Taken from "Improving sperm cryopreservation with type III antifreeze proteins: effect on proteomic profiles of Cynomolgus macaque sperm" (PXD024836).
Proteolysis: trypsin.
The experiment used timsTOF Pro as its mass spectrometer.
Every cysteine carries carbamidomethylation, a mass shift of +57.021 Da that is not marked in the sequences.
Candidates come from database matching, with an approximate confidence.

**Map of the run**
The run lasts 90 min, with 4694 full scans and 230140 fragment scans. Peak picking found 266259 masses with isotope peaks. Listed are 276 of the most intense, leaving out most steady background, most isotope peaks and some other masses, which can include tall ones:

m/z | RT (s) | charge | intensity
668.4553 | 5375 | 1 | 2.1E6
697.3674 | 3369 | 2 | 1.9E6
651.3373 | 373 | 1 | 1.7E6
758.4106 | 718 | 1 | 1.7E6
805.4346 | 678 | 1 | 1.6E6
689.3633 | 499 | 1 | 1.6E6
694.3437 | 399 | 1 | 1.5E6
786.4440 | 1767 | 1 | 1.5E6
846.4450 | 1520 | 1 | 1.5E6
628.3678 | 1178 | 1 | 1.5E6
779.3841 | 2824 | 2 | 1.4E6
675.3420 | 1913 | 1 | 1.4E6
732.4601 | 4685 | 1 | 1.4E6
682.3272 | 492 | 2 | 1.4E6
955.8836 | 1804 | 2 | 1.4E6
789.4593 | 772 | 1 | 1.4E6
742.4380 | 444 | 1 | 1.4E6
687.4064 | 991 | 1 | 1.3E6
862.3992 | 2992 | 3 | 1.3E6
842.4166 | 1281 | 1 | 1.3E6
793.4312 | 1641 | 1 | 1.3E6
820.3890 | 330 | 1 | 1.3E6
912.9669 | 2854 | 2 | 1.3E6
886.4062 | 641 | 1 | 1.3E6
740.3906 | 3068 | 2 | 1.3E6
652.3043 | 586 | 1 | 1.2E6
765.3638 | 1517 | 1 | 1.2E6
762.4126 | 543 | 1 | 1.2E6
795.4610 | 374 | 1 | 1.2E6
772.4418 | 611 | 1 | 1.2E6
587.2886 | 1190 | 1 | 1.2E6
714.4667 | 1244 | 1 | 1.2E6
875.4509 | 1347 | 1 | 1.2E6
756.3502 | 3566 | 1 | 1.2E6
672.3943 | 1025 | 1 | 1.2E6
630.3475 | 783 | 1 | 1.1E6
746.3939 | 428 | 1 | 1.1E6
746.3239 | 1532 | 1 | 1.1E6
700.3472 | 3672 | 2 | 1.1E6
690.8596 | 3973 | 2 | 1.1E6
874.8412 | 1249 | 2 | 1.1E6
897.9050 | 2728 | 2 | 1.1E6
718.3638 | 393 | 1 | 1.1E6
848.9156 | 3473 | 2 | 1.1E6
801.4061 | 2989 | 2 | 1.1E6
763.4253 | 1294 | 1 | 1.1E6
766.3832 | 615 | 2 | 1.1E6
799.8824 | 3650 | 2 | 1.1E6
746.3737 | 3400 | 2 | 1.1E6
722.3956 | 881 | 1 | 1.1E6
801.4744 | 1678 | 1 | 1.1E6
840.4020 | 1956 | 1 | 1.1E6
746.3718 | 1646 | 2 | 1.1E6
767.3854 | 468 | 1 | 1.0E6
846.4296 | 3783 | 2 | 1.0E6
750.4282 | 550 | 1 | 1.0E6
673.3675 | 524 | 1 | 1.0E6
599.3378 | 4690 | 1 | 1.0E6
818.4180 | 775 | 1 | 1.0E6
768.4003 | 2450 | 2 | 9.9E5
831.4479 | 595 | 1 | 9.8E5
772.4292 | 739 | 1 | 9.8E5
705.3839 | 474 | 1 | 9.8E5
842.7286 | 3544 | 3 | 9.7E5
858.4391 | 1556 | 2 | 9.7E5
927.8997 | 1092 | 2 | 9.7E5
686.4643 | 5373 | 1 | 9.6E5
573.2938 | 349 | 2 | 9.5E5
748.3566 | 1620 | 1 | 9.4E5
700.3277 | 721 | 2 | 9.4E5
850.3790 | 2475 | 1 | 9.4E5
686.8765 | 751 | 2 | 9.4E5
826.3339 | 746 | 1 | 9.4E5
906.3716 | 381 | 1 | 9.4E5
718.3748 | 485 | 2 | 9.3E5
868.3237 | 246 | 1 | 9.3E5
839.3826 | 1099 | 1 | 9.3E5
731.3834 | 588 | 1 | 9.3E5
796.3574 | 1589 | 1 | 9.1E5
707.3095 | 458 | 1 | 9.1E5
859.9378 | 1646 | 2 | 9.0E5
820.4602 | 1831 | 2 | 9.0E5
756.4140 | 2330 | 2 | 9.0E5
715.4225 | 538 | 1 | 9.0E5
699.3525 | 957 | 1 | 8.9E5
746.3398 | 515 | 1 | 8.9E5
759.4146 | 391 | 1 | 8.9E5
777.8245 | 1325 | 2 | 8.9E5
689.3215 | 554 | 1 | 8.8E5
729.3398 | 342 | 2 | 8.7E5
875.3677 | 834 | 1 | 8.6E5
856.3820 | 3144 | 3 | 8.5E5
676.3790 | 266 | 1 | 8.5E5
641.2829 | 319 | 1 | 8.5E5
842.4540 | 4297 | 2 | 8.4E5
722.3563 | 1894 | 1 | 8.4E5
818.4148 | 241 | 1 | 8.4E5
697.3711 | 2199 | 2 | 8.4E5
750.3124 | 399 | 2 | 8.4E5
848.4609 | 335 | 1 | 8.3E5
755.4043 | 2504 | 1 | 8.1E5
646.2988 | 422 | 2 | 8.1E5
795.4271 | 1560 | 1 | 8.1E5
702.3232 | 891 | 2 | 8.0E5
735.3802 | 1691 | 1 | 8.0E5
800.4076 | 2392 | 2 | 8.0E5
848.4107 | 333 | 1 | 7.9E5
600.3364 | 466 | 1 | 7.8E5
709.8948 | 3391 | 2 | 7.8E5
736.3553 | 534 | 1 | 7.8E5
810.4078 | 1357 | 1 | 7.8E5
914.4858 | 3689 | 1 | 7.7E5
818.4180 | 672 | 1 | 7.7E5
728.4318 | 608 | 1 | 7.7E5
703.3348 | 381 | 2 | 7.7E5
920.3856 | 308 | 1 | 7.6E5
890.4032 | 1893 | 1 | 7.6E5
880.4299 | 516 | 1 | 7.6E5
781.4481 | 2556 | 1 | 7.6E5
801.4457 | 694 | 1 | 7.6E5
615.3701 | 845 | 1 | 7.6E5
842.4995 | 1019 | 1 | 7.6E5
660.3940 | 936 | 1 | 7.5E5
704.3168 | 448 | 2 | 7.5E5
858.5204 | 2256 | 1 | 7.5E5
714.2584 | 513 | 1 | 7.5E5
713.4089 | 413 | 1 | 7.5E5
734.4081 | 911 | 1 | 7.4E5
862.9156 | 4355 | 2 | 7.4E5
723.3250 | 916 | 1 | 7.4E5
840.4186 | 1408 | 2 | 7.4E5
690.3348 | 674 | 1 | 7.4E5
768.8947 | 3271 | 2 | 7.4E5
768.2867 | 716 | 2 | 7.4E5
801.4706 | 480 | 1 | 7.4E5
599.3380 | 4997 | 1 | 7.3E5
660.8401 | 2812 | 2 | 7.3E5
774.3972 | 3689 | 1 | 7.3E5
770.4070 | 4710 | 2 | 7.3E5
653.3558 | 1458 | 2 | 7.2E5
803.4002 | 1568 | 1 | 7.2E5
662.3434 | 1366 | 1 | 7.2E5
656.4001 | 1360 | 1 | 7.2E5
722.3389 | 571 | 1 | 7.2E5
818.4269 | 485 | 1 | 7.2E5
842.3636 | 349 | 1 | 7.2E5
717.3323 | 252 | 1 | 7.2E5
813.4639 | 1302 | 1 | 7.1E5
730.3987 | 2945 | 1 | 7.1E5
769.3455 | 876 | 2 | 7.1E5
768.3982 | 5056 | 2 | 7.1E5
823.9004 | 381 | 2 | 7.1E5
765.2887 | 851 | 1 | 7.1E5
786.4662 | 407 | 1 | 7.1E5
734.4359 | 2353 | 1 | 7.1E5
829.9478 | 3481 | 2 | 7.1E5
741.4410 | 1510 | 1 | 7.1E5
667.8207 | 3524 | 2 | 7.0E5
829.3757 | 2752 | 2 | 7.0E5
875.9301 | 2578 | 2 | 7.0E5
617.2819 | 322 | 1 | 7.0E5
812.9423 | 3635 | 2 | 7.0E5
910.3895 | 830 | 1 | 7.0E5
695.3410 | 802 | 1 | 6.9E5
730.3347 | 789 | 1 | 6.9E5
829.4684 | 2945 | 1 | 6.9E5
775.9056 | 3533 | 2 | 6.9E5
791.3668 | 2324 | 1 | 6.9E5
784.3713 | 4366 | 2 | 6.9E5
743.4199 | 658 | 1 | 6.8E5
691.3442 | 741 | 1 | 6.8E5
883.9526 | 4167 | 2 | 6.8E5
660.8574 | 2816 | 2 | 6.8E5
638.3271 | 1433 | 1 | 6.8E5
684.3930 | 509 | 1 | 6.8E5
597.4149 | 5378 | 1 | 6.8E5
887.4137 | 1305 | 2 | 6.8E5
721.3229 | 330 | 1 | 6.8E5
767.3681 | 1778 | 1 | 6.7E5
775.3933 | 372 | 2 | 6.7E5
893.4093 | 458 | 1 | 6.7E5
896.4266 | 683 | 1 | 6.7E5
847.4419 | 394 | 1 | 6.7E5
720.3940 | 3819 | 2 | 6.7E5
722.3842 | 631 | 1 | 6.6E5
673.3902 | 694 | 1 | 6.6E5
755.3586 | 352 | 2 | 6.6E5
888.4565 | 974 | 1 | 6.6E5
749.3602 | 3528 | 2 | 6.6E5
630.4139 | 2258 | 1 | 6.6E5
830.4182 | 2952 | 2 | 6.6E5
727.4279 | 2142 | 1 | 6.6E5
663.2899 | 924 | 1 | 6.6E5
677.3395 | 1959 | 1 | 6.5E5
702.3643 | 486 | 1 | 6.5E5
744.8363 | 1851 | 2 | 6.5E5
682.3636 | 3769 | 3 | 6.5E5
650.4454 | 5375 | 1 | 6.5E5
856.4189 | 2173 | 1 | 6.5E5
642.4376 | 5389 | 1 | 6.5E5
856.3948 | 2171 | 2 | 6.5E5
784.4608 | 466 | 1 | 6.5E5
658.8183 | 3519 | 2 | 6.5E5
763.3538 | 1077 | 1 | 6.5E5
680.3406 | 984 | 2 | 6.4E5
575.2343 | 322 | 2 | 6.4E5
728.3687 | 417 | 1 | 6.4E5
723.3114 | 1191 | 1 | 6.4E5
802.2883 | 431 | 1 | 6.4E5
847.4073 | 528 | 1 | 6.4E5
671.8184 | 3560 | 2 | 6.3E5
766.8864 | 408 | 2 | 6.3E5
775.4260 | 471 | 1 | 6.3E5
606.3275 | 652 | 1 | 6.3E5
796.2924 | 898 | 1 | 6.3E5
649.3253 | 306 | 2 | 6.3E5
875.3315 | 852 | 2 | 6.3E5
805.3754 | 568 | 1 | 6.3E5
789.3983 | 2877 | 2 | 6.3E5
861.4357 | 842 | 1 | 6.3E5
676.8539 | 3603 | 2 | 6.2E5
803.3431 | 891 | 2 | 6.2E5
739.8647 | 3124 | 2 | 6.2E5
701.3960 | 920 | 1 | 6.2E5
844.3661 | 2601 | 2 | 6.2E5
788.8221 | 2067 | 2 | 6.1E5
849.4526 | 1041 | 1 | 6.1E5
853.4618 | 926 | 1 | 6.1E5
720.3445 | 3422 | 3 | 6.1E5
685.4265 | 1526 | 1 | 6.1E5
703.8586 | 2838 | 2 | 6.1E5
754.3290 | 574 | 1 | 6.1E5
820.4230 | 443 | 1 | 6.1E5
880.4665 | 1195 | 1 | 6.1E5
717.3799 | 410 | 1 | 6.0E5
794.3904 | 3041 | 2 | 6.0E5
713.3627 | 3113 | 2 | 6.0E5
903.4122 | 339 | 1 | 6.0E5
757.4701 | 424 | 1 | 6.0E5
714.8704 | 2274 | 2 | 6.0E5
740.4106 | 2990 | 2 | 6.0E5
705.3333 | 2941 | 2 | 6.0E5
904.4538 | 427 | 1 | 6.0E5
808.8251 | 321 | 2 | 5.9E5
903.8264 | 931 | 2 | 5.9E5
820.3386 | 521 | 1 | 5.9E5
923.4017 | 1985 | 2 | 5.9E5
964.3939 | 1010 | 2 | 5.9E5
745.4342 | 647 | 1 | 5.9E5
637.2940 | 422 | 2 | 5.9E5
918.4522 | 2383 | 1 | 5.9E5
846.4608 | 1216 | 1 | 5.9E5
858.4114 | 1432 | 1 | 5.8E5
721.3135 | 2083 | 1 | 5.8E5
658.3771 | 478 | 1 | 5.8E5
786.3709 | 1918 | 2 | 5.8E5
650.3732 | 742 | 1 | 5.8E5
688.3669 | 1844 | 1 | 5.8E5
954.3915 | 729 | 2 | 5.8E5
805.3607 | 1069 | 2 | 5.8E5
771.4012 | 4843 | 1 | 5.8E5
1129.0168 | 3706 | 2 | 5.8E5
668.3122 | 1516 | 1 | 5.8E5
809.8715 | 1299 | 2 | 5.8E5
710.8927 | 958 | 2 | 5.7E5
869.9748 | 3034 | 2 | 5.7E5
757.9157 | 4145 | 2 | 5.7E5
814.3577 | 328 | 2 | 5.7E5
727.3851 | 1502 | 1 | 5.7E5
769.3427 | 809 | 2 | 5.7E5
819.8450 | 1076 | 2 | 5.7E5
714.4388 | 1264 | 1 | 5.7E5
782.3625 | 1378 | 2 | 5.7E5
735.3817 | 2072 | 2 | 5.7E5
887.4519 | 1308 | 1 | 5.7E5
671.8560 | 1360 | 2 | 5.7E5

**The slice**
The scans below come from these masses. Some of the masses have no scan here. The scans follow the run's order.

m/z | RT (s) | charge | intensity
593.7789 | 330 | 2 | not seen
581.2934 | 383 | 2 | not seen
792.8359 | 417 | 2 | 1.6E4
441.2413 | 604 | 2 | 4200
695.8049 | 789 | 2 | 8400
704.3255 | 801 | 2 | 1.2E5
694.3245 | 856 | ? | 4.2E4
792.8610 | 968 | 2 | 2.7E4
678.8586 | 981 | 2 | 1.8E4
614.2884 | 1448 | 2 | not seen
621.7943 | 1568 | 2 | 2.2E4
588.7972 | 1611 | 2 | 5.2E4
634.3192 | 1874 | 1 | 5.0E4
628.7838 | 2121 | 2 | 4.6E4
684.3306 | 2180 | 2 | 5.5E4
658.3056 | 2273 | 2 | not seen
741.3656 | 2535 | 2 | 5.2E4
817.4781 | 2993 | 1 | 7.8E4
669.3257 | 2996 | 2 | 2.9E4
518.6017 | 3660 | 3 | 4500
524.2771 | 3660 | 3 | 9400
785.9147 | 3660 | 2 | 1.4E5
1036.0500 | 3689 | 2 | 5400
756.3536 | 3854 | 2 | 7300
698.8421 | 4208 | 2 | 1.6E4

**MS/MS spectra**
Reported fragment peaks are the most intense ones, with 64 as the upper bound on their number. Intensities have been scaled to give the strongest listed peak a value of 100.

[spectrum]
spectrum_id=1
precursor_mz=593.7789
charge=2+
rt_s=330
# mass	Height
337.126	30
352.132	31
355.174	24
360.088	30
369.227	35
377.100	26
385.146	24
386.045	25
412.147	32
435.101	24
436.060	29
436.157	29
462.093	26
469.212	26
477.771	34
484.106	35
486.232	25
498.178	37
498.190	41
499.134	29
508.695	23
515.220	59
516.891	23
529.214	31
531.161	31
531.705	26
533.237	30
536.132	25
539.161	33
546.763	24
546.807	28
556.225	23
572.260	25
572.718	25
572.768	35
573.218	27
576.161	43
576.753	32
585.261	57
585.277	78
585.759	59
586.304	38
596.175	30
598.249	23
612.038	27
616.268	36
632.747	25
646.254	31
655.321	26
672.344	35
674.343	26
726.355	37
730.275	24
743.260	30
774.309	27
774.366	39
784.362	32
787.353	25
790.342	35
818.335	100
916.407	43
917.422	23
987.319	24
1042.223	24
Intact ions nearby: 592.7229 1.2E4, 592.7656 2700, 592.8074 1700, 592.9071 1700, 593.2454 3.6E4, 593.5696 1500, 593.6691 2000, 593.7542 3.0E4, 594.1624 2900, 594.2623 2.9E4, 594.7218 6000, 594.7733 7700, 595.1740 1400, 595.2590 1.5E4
Explained peaks: 369.227 (y3) | 498.190 (b4-17) | 515.220 (b4) | 585.277 (p-17^2) | 646.254 (b5) | 655.321 (y6-17) | 672.344 (y6) | 730.275 (b6-17) | 787.353 (y7) | 790.342 (a7) | 818.335 (b7) | 916.407 (y8)
Candidates:
1. NREDMTAPPR (confidence 90%)

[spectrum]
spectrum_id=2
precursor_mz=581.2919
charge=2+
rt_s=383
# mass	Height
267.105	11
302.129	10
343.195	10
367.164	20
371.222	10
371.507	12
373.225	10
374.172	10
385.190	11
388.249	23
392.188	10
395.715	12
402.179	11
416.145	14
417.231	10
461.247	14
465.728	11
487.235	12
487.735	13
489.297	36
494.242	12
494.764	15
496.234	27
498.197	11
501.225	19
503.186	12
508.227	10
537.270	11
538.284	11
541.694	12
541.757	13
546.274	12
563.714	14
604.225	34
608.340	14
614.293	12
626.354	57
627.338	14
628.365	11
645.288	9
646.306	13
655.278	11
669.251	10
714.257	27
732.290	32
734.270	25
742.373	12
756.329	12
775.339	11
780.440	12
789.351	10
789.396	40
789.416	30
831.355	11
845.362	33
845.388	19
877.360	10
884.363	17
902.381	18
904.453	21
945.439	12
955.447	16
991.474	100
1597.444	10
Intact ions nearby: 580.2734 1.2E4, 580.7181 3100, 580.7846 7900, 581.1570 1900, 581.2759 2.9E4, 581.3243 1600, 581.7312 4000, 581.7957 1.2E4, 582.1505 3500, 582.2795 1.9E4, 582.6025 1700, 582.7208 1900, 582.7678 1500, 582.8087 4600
Explained peaks: 302.129 (internal VSD) | 343.195 (internal TQI) | 371.222 (y3-17) | 388.249 (y3) | 487.235 (y8-18^2) | 487.735 (y8-18^2+i) | 489.297 (y4) | 503.186 (internal SDYH) | 608.340 (y5-18) | 626.354 (y5) | 655.278 (b6-18) | 756.329 (b7-18) | 789.416 (y6) | 902.381 (b8) | 991.474 (y8)
Candidates:
1. AVSDYHTQIK (confidence 99%)

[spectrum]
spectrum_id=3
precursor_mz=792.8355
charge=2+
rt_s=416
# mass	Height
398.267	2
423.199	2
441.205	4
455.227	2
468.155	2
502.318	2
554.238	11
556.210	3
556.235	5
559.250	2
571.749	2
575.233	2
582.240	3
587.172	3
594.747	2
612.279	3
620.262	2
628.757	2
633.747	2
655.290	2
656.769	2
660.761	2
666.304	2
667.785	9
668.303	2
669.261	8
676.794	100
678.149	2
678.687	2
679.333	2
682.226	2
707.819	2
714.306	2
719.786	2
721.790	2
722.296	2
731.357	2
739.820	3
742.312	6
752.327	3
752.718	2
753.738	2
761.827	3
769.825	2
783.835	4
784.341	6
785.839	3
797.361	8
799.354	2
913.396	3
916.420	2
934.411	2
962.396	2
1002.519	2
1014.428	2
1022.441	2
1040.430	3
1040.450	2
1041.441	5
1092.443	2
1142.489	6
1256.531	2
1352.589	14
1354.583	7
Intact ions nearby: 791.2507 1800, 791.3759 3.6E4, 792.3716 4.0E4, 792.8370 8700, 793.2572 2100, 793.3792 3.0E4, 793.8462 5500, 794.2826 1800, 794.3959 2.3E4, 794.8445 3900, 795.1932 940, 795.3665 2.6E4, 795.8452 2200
Explained peaks: 441.205 (internal PNTQ) | 554.238 (y4) | 556.235 (internal PNTQD) | 655.290 (b6-18) | 667.785 (y11-18^2) | 669.261 (y5) | 676.794 (y11^2) | 719.786 (b12^2) | 742.312 (y12^2) | 783.835 (p-18^2) | 784.341 (p-17^2) | 797.361 (y6) | 916.420 (b8) | 1014.428 (b9-17) | 1022.441 (y8-18) | 1040.450 (y8) | 1352.589 (y11)
Candidates:
1. TMPNTQDKDYEDK (confidence 99%)

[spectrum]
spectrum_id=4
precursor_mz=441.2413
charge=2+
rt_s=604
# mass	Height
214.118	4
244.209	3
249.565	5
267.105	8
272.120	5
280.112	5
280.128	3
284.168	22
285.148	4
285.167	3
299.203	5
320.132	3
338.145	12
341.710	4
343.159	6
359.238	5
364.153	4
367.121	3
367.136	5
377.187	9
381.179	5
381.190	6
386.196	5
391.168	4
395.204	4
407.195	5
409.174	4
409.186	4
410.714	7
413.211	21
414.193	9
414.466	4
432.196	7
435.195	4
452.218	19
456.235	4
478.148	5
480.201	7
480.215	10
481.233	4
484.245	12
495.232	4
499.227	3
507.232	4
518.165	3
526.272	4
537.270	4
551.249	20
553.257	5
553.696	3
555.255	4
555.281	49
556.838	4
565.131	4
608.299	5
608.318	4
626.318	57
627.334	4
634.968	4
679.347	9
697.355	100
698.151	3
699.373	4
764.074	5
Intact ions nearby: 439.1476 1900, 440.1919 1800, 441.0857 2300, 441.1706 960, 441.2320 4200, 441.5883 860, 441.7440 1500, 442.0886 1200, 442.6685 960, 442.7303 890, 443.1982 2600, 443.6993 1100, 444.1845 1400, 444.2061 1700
Explained peaks: 214.118 (internal AAA) | 267.105 (internal EH) | 272.120 (internal AAE) | 284.168 (y2) | 320.132 (internal AEH-18) | 338.145 (internal AEH) | 343.159 (internal AAAE) | 395.204 (y3-18) | 413.211 (y3) | 484.245 (y4) | 537.270 (y5-18) | 555.281 (y5) | 626.318 (y6) | 679.347 (y7-18) | 697.355 (y7)
Candidates:
1. ALAAAAEHK (confidence 99%)

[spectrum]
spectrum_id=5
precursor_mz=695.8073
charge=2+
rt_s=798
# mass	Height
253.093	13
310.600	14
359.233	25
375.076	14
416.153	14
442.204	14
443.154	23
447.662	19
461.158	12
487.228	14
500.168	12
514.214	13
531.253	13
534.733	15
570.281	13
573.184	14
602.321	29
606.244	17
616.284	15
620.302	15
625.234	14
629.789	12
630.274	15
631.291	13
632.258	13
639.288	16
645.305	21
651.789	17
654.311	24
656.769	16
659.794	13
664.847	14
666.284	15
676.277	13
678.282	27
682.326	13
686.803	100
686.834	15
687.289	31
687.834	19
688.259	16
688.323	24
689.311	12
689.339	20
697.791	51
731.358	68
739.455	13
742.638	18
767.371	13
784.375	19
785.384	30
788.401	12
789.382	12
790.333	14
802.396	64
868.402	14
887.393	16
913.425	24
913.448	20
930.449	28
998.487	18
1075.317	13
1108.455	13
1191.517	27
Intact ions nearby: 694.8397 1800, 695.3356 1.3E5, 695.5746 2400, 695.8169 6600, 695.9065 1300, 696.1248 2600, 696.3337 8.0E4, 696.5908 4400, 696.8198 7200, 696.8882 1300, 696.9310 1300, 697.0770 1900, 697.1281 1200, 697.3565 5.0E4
Explained peaks: nothing assigned
Candidates: unidentified

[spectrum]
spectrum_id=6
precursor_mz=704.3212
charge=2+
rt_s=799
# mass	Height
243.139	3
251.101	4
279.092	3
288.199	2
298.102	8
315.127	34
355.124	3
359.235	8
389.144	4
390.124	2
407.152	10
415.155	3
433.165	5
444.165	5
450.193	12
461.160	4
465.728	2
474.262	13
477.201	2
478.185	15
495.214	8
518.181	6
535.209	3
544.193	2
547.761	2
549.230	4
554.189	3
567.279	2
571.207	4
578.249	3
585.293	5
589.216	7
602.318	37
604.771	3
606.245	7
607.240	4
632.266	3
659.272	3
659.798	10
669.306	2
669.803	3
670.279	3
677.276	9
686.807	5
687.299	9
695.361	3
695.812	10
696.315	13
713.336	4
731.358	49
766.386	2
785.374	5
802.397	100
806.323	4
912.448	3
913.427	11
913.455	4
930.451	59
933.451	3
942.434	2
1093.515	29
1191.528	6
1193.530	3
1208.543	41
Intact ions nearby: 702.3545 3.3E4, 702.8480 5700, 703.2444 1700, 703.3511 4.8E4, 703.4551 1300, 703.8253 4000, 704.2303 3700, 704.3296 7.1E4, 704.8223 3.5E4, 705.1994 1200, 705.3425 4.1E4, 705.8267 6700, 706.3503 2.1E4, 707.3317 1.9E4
Explained peaks: 251.101 (internal DY-28) | 279.092 (internal DY) | 288.199 (y2) | 298.102 (b3-17) | 315.127 (b3) | 359.235 (y3) | 407.152 (internal QDY) | 444.165 (internal AEQD) | 450.193 (a4) | 461.160 (b4-17) | 465.728 (y8^2) | 474.262 (y4) | 478.185 (b4) | 535.209 (internal QDYQ) | 578.249 (a5) | 585.293 (y5-17) | 589.216 (b5-17) | 602.318 (y5) | 604.771 (y10^2) | 606.245 (b5) | 659.272 (b6-18) | 659.798 (y11-18^2) | 677.276 (b6) | 695.812 (p-17^2) | 696.315 (p-17^2+i) | 731.358 (y6) | 785.374 (y7-17) | 802.397 (y7) | 806.323 (b7) | 912.448 (y8-18) | 913.427 (y8-17) | 930.451 (y8) | 1093.515 (y9) | 1191.528 (y10-17) | 1208.543 (y10)
Candidates:
1. AQDYQAEQDALR (confidence 99%)

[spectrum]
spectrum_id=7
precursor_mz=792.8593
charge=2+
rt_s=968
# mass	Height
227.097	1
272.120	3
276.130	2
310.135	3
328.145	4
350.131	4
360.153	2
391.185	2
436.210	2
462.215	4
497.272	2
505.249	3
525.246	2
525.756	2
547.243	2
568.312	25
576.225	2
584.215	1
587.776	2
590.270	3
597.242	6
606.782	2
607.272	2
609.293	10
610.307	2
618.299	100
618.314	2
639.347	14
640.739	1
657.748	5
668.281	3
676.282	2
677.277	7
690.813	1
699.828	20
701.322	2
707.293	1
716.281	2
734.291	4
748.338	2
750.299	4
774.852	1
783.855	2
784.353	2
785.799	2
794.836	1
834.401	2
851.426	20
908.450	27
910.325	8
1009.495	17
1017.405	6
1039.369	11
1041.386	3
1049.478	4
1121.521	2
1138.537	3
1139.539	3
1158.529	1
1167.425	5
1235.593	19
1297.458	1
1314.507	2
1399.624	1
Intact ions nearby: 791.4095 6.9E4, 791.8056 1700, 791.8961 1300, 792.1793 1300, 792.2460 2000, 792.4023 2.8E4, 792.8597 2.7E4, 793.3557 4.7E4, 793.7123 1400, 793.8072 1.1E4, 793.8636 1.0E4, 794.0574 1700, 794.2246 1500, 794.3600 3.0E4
Explained peaks: 310.135 (internal PET-18) | 328.145 (internal PET) | 350.131 (b3) | 505.249 (y10^2) | 568.312 (y5) | 576.225 (b5) | 597.242 (internal PETGPD) | 609.293 (y12-18^2) | 618.299 (y12^2) | 639.347 (y6) | 677.277 (b6) | 690.813 (b13-18^2) | 699.828 (y13^2) | 716.281 (b7-18) | 734.291 (b7) | 748.338 (b14^2) | 783.855 (p-18^2) | 784.353 (p-17^2) | 834.401 (y8-17) | 851.426 (y8) | 908.450 (y9) | 1009.495 (y10) | 1017.405 (b10) | 1121.521 (y11-17) | 1138.537 (y11) | 1139.539 (y11+i) | 1235.593 (y12)
Candidates:
1. DAYPETGPDAPQRPA (confidence 99%)

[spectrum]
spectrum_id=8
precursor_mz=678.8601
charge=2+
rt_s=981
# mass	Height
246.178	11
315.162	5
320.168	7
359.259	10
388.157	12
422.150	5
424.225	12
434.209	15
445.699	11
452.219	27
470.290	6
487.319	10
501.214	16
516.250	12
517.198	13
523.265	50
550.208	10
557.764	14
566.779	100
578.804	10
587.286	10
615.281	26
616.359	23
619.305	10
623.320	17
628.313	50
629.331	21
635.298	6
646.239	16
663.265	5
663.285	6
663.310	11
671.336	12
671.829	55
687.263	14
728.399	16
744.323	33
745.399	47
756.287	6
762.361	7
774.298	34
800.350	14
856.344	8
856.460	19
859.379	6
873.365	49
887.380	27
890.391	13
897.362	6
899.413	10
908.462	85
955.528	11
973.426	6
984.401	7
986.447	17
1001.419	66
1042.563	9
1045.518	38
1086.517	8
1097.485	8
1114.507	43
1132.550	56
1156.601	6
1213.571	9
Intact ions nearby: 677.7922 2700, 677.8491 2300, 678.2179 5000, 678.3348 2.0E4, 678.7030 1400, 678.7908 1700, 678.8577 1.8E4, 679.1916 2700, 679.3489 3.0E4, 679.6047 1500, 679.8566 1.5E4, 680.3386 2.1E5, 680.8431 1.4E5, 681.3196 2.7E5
Explained peaks: 315.162 (b3) | 516.250 (y4) | 578.804 (y10^2) | 629.331 (y5) | 856.460 (y7) | 955.528 (y8) | 1042.563 (y9) | 1156.601 (y10)
Candidates:
1. VTNSVQVITHMK (confidence 90%)

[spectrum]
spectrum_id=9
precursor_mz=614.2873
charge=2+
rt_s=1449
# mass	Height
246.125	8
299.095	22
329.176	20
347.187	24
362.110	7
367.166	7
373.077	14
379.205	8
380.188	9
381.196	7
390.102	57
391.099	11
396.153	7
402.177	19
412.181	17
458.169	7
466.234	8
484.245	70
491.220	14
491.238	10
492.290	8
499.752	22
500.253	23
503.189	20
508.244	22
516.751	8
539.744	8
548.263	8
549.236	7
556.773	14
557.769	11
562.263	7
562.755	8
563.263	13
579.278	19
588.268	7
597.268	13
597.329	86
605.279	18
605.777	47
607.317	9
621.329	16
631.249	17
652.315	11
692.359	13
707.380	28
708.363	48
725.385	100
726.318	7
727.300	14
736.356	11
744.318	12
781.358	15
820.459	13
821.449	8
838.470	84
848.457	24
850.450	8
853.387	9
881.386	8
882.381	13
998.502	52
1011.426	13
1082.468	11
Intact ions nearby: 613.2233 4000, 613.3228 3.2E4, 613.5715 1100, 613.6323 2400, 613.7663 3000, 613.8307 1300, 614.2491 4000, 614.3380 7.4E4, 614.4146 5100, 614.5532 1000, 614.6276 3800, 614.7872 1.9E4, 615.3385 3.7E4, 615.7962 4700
Explained peaks: 329.176 (y3-18) | 347.187 (y3) | 362.110 (a3) | 373.077 (b3-17) | 379.205 (internal QLH) | 380.188 (internal LHE) | 390.102 (b3) | 402.177 (internal CLQ) | 466.234 (y4-18) | 484.245 (y4) | 491.238 (y8-17^2) | 492.290 (internal LQLH) | 499.752 (y8^2) | 500.253 (y8^2+i) | 503.189 (b4) | 508.244 (internal QLHE) | 548.263 (y9-17^2) | 556.773 (y9^2) | 597.329 (y5) | 605.279 (p-18^2) | 605.777 (p-17^2) | 631.249 (b5) | 707.380 (y6-18) | 708.363 (y6-17) | 725.385 (y6) | 726.318 (b6-18) | 727.300 (b6-17) | 744.318 (b6) | 820.459 (y7-18) | 821.449 (y7-17) | 838.470 (y7) | 853.387 (a7) | 881.386 (b7) | 998.502 (y8)
Candidates:
1. DNCLQLHEAK (confidence 99%)

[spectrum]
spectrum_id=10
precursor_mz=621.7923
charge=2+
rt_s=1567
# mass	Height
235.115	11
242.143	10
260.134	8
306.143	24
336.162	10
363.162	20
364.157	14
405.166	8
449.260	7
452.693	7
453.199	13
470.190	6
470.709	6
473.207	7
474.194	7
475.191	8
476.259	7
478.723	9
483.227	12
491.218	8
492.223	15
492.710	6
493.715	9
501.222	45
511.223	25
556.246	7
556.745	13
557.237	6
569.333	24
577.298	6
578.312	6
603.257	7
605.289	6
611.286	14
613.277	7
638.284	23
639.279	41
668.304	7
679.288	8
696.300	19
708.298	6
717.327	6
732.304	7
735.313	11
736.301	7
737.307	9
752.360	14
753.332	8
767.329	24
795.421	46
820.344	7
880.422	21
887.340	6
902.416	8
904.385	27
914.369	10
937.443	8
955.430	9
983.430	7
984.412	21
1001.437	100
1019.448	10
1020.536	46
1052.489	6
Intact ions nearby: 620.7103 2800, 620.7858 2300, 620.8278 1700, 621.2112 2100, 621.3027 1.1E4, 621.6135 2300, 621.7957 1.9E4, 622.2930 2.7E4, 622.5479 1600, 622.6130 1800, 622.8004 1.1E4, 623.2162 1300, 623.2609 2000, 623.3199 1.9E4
Explained peaks: nothing assigned
Candidates: unidentified

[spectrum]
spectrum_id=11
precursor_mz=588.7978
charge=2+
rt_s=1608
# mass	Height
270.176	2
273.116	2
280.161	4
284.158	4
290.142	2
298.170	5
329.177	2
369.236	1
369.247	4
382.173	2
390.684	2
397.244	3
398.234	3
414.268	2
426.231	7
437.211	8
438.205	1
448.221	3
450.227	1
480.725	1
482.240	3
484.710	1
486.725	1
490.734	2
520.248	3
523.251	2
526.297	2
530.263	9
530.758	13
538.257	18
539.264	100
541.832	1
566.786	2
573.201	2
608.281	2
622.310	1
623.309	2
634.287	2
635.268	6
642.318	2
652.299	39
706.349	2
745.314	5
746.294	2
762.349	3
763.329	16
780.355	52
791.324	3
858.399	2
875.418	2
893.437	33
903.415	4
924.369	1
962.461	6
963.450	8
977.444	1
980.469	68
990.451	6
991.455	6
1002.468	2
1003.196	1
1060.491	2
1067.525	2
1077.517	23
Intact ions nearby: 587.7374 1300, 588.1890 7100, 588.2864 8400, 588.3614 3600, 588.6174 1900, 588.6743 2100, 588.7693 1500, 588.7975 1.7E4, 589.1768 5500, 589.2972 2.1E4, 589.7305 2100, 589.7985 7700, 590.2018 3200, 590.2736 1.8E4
Explained peaks: 273.116 (y2-17) | 284.158 (b3) | 290.142 (y2) | 329.177 (internal SLQ) | 369.247 (a4) | 382.173 (y6-17^2) | 390.684 (y6^2) | 397.244 (b4) | 426.231 (internal PSLQ) | 437.211 (y3) | 490.734 (y8^2) | 520.248 (y4-18) | 530.263 (y9-18^2) | 538.257 (y4) | 539.264 (y9^2) | 622.310 (b6-17) | 634.287 (y5-18) | 635.268 (y5-17) | 652.299 (y5) | 762.349 (y6-18) | 763.329 (y6-17) | 780.355 (y6) | 893.437 (y7) | 962.461 (y8-18) | 963.450 (y8-17) | 980.469 (y8) | 1060.491 (y9-17) | 1077.517 (y9)
Candidates:
1. VPSLQNTFDR (confidence 99%)

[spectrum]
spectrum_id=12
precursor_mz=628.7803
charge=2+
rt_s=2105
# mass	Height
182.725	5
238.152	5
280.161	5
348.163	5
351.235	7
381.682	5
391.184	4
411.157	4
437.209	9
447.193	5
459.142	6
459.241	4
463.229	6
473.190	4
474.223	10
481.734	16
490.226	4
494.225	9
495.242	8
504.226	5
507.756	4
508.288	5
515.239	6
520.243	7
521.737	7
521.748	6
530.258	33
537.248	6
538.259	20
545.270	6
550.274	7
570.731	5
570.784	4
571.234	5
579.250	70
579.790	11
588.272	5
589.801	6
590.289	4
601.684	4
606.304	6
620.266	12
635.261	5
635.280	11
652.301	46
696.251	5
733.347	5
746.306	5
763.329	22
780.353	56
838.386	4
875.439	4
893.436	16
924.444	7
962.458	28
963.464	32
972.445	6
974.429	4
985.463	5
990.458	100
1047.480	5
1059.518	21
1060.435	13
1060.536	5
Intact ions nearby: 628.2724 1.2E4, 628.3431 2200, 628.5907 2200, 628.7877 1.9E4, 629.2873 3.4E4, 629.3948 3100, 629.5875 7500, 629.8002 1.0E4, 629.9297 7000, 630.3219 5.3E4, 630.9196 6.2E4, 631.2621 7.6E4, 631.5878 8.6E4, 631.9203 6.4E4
Compared with scan 11, this peptide measures about 79.96 Da heavier. The peaks in common include that scan's y3, y4, y5, y6 and y7. Moved by the same mass, divided by the ion's charge: that scan's y8 to 1060.435, y9^2 to 579.250.
Explained peaks: 381.682 (y6-18^2) | 437.209 (y3) | 481.734 (y8-98^2) | 520.243 (y4-18) | 530.258 (y9-98^2) | 538.259 (y4) | 570.731 (y9-17^2) | 571.234 (y9-17^2+i) | 579.250 (y9^2) | 579.790 (p-98^2) | 620.266 (p-17^2) | 635.280 (y5-17) | 652.301 (y5) | 763.329 (y6-17) | 780.353 (y6) | 875.439 (y7-18) | 893.436 (y7) | 962.458 (y8-98) | 963.464 (y8-98+i) | 1059.518 (y9-98) | 1060.435 (y8)
Candidates:
1. VPS(ph)LQNTFDR (confidence 99%)

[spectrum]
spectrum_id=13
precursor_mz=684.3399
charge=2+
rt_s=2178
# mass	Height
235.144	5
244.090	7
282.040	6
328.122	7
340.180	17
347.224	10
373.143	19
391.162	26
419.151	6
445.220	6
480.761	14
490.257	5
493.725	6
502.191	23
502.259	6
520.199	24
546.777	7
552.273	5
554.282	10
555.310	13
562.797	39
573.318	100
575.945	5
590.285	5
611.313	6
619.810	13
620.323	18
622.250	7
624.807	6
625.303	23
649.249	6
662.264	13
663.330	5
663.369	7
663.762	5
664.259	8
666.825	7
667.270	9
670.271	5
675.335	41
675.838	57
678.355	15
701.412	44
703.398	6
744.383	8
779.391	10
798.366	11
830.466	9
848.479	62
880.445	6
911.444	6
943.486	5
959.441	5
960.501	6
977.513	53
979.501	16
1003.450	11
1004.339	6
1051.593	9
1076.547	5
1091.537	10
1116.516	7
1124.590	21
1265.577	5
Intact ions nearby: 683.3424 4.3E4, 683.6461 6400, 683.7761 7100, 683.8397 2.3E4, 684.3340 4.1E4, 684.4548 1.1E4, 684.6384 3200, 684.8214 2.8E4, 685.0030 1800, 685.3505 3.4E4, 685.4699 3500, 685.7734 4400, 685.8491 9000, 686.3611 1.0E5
Explained peaks: 244.090 (b2) | 340.180 (internal PEL) | 347.224 (y3) | 373.143 (b3-18) | 391.162 (b3) | 502.191 (b4-18) | 502.259 (internal EFKP) | 520.199 (b4) | 552.273 (internal FEFK) | 554.282 (y9-17^2) | 555.310 (y5-18) | 562.797 (y9^2) | 573.318 (y5) | 649.249 (b5-18) | 667.270 (b5) | 675.335 (p-18^2) | 675.838 (p-18^2+i) | 701.412 (y6) | 830.466 (y7-18) | 848.479 (y7) | 960.501 (y8-17) | 977.513 (y8) | 1003.450 (b8-18) | 1116.516 (b9-18) | 1124.590 (y9)
Candidates:
1. ENFEFKPELSK (confidence 99%)

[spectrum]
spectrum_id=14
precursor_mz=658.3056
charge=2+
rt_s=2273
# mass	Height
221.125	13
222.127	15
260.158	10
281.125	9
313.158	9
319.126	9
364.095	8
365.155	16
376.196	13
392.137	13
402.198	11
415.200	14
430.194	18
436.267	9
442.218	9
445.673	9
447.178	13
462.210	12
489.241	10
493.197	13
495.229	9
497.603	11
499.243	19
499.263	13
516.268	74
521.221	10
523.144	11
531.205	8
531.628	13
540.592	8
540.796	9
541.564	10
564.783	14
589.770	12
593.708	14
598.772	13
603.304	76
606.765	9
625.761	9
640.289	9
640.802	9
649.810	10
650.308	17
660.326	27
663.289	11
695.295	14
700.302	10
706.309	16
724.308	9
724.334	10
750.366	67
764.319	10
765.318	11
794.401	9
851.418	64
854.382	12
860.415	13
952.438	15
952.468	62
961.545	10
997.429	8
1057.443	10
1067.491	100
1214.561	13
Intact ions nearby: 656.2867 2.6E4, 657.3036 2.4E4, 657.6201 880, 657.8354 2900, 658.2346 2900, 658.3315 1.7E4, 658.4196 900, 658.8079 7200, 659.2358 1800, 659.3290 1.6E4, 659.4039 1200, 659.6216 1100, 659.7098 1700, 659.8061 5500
Explained peaks: 221.125 (a2) | 402.198 (y4-17) | 447.178 (b4-18) | 499.243 (y5-17) | 516.268 (y5) | 598.772 (y11-18^2) | 603.304 (y6) | 695.295 (b6-18) | 750.366 (y7) | 851.418 (y8) | 952.468 (y9) | 1067.491 (y10) | 1214.561 (y11)
Candidates:
1. TFDTTFSPNTGK (confidence 99%)

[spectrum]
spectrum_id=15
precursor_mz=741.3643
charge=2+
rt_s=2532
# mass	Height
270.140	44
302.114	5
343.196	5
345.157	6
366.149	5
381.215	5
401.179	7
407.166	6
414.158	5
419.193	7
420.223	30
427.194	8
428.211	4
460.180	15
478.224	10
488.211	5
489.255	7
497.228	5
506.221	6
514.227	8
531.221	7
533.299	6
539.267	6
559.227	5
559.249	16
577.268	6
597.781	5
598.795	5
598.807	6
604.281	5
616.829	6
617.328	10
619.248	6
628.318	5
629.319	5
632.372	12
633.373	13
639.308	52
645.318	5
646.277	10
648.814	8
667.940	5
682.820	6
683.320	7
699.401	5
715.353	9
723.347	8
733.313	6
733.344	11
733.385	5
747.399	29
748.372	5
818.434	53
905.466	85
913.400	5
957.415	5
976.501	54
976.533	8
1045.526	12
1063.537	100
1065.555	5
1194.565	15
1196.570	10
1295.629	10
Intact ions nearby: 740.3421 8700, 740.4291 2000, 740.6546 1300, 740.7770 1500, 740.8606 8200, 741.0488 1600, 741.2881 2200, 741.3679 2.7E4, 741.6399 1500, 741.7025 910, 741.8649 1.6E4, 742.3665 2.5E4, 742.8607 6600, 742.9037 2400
Explained peaks: 270.140 (b3-18) | 401.179 (b4-18) | 419.193 (b4) | 420.223 (y4) | 478.224 (a5) | 488.211 (b5-18) | 506.221 (b5) | 533.299 (y5) | 559.249 (b6-18) | 577.268 (b6) | 597.781 (y12^2) | 632.372 (y6) | 639.308 (y13-18^2) | 646.277 (b7-18) | 682.820 (y14-18^2) | 683.320 (y14-17^2) | 747.399 (y7) | 818.434 (y8) | 905.466 (y9) | 976.501 (y10) | 1045.526 (y11-18) | 1063.537 (y11) | 1194.565 (y12) | 1295.629 (y13)
Candidates:
1. VSTMSASADVLAMAK (confidence 99%)

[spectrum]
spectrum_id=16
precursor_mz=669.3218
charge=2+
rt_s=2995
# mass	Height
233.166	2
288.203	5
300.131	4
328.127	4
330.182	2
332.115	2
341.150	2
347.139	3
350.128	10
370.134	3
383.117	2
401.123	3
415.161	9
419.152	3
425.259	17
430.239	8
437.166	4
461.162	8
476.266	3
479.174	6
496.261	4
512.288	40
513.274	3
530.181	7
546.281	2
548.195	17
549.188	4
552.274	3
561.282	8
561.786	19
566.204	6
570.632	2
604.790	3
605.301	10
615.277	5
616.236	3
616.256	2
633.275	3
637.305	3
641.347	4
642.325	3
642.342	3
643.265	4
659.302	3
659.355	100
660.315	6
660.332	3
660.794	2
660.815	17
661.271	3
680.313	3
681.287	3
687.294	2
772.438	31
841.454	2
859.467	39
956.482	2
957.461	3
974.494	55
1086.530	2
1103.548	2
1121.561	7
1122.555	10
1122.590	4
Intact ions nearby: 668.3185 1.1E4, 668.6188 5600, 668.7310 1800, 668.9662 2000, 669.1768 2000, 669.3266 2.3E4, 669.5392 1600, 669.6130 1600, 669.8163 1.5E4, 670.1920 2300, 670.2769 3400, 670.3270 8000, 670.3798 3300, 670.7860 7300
Explained peaks: 288.203 (y2) | 330.182 (y5^2) | 350.128 (internal SFD) | 425.259 (y3) | 430.239 (y7^2) | 461.162 (b4-18) | 479.174 (b4) | 512.288 (y4) | 548.195 (b5-18) | 552.274 (y9-18^2) | 561.282 (y9^2) | 566.204 (b5) | 641.347 (y5-18) | 642.325 (y5-17) | 659.355 (y5) | 660.315 (p-18^2) | 660.815 (p-17^2) | 661.271 (b6-18) | 772.438 (y6) | 841.454 (y7-18) | 859.467 (y7) | 956.482 (y8-18) | 957.461 (y8-17) | 974.494 (y8) | 1103.548 (y9-18) | 1121.561 (y9)
Candidates:
1. ESFDSIFSHLR (confidence 99%)

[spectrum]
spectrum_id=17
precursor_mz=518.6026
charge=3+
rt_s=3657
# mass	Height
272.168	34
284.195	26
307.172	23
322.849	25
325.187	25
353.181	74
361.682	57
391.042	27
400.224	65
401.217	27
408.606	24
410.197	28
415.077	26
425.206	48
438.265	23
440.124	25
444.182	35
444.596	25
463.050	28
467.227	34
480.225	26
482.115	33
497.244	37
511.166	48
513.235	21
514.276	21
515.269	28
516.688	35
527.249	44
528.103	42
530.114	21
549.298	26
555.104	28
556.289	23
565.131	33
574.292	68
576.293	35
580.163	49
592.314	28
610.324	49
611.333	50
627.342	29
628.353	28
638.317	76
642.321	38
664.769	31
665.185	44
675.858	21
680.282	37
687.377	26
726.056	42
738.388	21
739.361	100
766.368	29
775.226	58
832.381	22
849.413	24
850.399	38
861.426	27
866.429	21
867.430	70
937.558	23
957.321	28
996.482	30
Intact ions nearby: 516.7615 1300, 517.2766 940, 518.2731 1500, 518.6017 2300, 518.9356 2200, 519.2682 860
Explained peaks: 272.168 (y2) | 361.682 (y6-17^2) | 400.224 (y3) | 425.206 (y7-18^2) | 444.182 (b4-17) | 480.225 (y4-17) | 497.244 (y4) | 556.289 (b5-18) | 574.292 (b5) | 610.324 (y5) | 611.333 (y10^2) | 687.377 (b6) | 739.361 (y6) | 849.413 (y7-18) | 850.399 (y7-17) | 867.430 (y7)
Candidates:
1. GFQQLLQELN(-nh3)QPR (confidence 70%)

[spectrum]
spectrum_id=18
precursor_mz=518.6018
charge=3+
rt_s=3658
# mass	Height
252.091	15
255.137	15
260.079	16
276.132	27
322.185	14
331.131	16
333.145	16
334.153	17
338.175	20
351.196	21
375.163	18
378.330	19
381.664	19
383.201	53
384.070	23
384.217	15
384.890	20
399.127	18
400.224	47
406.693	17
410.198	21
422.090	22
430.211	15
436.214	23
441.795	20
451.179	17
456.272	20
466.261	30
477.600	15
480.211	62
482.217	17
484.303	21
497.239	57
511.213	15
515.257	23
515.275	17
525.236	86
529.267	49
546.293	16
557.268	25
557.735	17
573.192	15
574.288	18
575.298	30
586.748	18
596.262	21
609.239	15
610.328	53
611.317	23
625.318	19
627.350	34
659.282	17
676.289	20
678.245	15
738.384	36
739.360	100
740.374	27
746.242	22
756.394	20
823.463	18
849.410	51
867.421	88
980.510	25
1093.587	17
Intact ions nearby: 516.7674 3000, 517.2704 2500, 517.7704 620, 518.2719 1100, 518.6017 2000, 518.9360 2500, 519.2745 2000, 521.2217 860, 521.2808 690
Explained peaks: nothing assigned
Candidates: unknown

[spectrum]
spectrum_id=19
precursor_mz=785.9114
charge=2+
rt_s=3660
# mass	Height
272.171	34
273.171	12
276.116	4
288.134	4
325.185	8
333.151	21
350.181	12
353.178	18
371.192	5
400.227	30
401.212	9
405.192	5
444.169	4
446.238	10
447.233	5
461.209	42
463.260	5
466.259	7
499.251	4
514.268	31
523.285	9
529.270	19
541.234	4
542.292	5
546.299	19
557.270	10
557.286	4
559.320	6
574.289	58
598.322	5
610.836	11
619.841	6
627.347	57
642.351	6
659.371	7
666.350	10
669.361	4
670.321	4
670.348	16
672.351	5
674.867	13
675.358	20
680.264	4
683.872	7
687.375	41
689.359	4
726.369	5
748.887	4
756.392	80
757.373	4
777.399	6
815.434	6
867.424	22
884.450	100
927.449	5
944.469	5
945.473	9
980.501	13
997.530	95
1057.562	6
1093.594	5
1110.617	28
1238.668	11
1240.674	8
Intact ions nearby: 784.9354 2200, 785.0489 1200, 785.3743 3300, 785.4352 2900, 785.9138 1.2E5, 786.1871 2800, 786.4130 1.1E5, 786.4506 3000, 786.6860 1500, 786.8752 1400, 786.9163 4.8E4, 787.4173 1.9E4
Explained peaks: 272.171 (y2) | 333.151 (b3) | 400.227 (y3) | 461.209 (b4) | 514.268 (y4) | 546.299 (a5) | 557.270 (b5-17) | 574.289 (b5) | 610.836 (y10-18^2) | 619.841 (y10^2) | 627.347 (y5) | 669.361 (b6-18) | 670.348 (b6-17) | 674.867 (y11-18^2) | 675.358 (y11-17^2) | 683.872 (y11^2) | 687.375 (b6) | 748.887 (y12-17^2) | 756.392 (y6) | 777.399 (p-17^2) | 815.434 (b7) | 867.424 (y7-17) | 884.450 (y7) | 927.449 (b8-17) | 944.469 (b8) | 980.501 (y8-17) | 997.530 (y8) | 1057.562 (b9) | 1093.594 (y9-17) | 1110.617 (y9) | 1238.668 (y10)
Candidates:
1. GFQQLLQELNQPR (confidence 99%)

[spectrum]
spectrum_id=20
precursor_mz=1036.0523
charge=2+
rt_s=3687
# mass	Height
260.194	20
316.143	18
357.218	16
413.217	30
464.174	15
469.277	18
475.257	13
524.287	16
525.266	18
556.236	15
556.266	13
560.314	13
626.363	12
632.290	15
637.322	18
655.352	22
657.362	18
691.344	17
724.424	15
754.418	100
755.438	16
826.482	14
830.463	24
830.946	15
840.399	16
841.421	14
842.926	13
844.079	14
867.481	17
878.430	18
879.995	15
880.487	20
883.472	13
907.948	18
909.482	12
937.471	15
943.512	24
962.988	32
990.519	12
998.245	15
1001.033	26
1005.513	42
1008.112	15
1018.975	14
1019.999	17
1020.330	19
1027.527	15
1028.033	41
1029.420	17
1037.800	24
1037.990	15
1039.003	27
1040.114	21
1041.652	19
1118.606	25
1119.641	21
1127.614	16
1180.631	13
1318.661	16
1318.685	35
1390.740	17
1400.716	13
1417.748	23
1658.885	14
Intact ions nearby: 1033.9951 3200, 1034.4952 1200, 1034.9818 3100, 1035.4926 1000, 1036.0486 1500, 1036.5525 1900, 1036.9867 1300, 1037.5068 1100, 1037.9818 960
Explained peaks: 260.194 (y2) | 357.218 (y3-17) | 413.217 (b4) | 560.314 (y4) | 637.322 (b6-17) | 657.362 (y5) | 754.418 (y6) | 840.399 (b8) | 943.512 (y16^2) | 962.988 (b17^2) | 1005.513 (y8) | 1027.527 (p-17^2) | 1118.606 (y9) | 1180.631 (b11) | 1400.716 (y12-17) | 1417.748 (y12) | 1658.885 (y14)
Candidates:
1. ANQVQIEGLINHPPWNLK (confidence 99%)

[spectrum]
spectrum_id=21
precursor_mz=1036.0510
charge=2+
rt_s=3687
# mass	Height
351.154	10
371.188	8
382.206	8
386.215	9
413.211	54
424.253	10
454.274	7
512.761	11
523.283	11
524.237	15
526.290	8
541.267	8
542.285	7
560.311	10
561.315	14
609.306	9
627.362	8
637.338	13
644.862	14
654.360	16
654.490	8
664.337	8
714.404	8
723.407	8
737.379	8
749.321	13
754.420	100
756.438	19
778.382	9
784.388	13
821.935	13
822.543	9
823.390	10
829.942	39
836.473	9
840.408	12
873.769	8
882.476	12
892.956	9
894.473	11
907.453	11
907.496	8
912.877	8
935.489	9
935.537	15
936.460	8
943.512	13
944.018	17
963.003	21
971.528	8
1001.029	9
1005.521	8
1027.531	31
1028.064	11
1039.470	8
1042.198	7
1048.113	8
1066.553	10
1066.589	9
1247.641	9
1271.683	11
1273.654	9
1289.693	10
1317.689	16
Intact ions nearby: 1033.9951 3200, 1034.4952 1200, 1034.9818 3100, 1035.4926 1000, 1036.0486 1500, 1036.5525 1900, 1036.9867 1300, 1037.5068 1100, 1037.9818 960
Same precursor as scan 20 and at about the same time. Shared peaks include scan 20's b4, b8, b17^2, y4, y6, y8 and y16^2.
Explained peaks: 371.188 (internal QIE) | 413.211 (b4) | 524.237 (b5-17) | 541.267 (b5) | 560.311 (y4) | 637.338 (b6-17) | 644.862 (y11^2) | 654.360 (b6) | 754.420 (y6) | 823.390 (b8-17) | 829.942 (y14^2) | 840.408 (b8) | 935.489 (b9-18) | 936.460 (b9-17) | 943.512 (y16^2) | 944.018 (y16^2+i) | 963.003 (b17^2) | 1005.521 (y8) | 1027.531 (p-17^2) | 1066.589 (b10) | 1271.683 (y11-17) | 1289.693 (a12) | 1317.689 (b12)
Candidates:
1. ANQVQIEGLINHPPWNLK (confidence 99%)

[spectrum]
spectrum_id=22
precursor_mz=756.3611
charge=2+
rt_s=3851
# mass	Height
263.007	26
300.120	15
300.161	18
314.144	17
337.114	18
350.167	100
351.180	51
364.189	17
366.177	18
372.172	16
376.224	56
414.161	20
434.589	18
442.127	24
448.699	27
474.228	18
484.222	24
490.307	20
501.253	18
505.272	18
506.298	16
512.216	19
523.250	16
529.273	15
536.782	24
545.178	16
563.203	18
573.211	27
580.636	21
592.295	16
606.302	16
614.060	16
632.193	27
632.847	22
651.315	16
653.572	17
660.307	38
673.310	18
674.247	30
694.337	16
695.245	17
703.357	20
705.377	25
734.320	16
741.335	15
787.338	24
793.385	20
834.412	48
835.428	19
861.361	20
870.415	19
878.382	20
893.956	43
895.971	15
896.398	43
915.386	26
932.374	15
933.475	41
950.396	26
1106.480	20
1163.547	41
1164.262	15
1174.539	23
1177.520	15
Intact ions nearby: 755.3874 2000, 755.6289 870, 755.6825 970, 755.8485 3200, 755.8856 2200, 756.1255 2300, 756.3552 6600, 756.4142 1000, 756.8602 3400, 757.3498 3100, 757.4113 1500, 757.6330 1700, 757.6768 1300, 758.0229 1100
Explained peaks: 350.167 (y3) | 376.224 (b3) | 660.307 (y6-18) | 705.377 (b6) | 834.412 (b7) | 933.475 (b8)
Candidates:
1. VLYLTDEVNDPSF (confidence 65%)

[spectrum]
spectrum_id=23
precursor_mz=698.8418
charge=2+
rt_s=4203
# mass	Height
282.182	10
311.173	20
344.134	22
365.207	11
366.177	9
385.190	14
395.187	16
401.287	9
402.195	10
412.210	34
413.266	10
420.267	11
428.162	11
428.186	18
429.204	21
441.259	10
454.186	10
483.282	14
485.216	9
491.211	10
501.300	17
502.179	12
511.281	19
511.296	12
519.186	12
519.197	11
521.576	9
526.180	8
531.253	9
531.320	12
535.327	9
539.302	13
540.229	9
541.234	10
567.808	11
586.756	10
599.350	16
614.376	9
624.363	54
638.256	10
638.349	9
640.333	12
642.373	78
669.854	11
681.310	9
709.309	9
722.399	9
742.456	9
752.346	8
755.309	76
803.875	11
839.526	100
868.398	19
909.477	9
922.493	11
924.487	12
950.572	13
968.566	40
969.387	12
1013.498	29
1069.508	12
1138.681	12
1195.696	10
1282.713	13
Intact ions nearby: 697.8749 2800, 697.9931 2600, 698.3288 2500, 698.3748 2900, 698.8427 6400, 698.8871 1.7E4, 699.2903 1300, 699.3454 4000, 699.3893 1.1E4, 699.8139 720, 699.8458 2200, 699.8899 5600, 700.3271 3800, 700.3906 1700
Explained peaks: 311.173 (b3-18) | 511.281 (b5-18) | 624.363 (b6-18) | 642.373 (b6) | 722.399 (b7-17) | 755.309 (y7) | 868.398 (y8) | 1013.498 (b10)
Candidates:
1. QTVTVLPGGCFFA (confidence 60%)

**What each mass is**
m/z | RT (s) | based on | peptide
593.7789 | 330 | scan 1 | NREDMTAPPR
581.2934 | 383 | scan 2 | AVSDYHTQIK
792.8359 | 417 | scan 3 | TMPNTQDKDYEDK
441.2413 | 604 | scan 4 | ALAAAAEHK
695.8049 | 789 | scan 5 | not assigned
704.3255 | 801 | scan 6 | AQDYQAEQDALR
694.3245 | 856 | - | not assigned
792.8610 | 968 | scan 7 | DAYPETGPDAPQRPA
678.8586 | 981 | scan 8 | VTNSVQVITHMK
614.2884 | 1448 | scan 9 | DNCLQLHEAK
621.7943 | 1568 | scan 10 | not assigned
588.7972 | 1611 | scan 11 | VPSLQNTFDR
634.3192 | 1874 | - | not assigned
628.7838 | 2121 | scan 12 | VPS(ph)LQNTFDR
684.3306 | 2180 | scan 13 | ENFEFKPELSK
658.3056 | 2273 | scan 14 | TFDTTFSPNTGK
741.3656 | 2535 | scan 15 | VSTMSASADVLAMAK
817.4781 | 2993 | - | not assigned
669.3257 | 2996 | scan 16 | ESFDSIFSHLR
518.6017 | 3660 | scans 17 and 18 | GFQQLLQELN(-nh3)QPR (uncertain)
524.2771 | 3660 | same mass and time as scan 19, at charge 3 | GFQQLLQELNQPR
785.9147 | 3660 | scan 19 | GFQQLLQELNQPR
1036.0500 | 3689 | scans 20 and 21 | ANQVQIEGLINHPPWNLK
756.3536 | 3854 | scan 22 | VLYLTDEVNDPSF (uncertain)
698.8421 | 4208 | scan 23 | QTVTVLPGGCFFA (uncertain)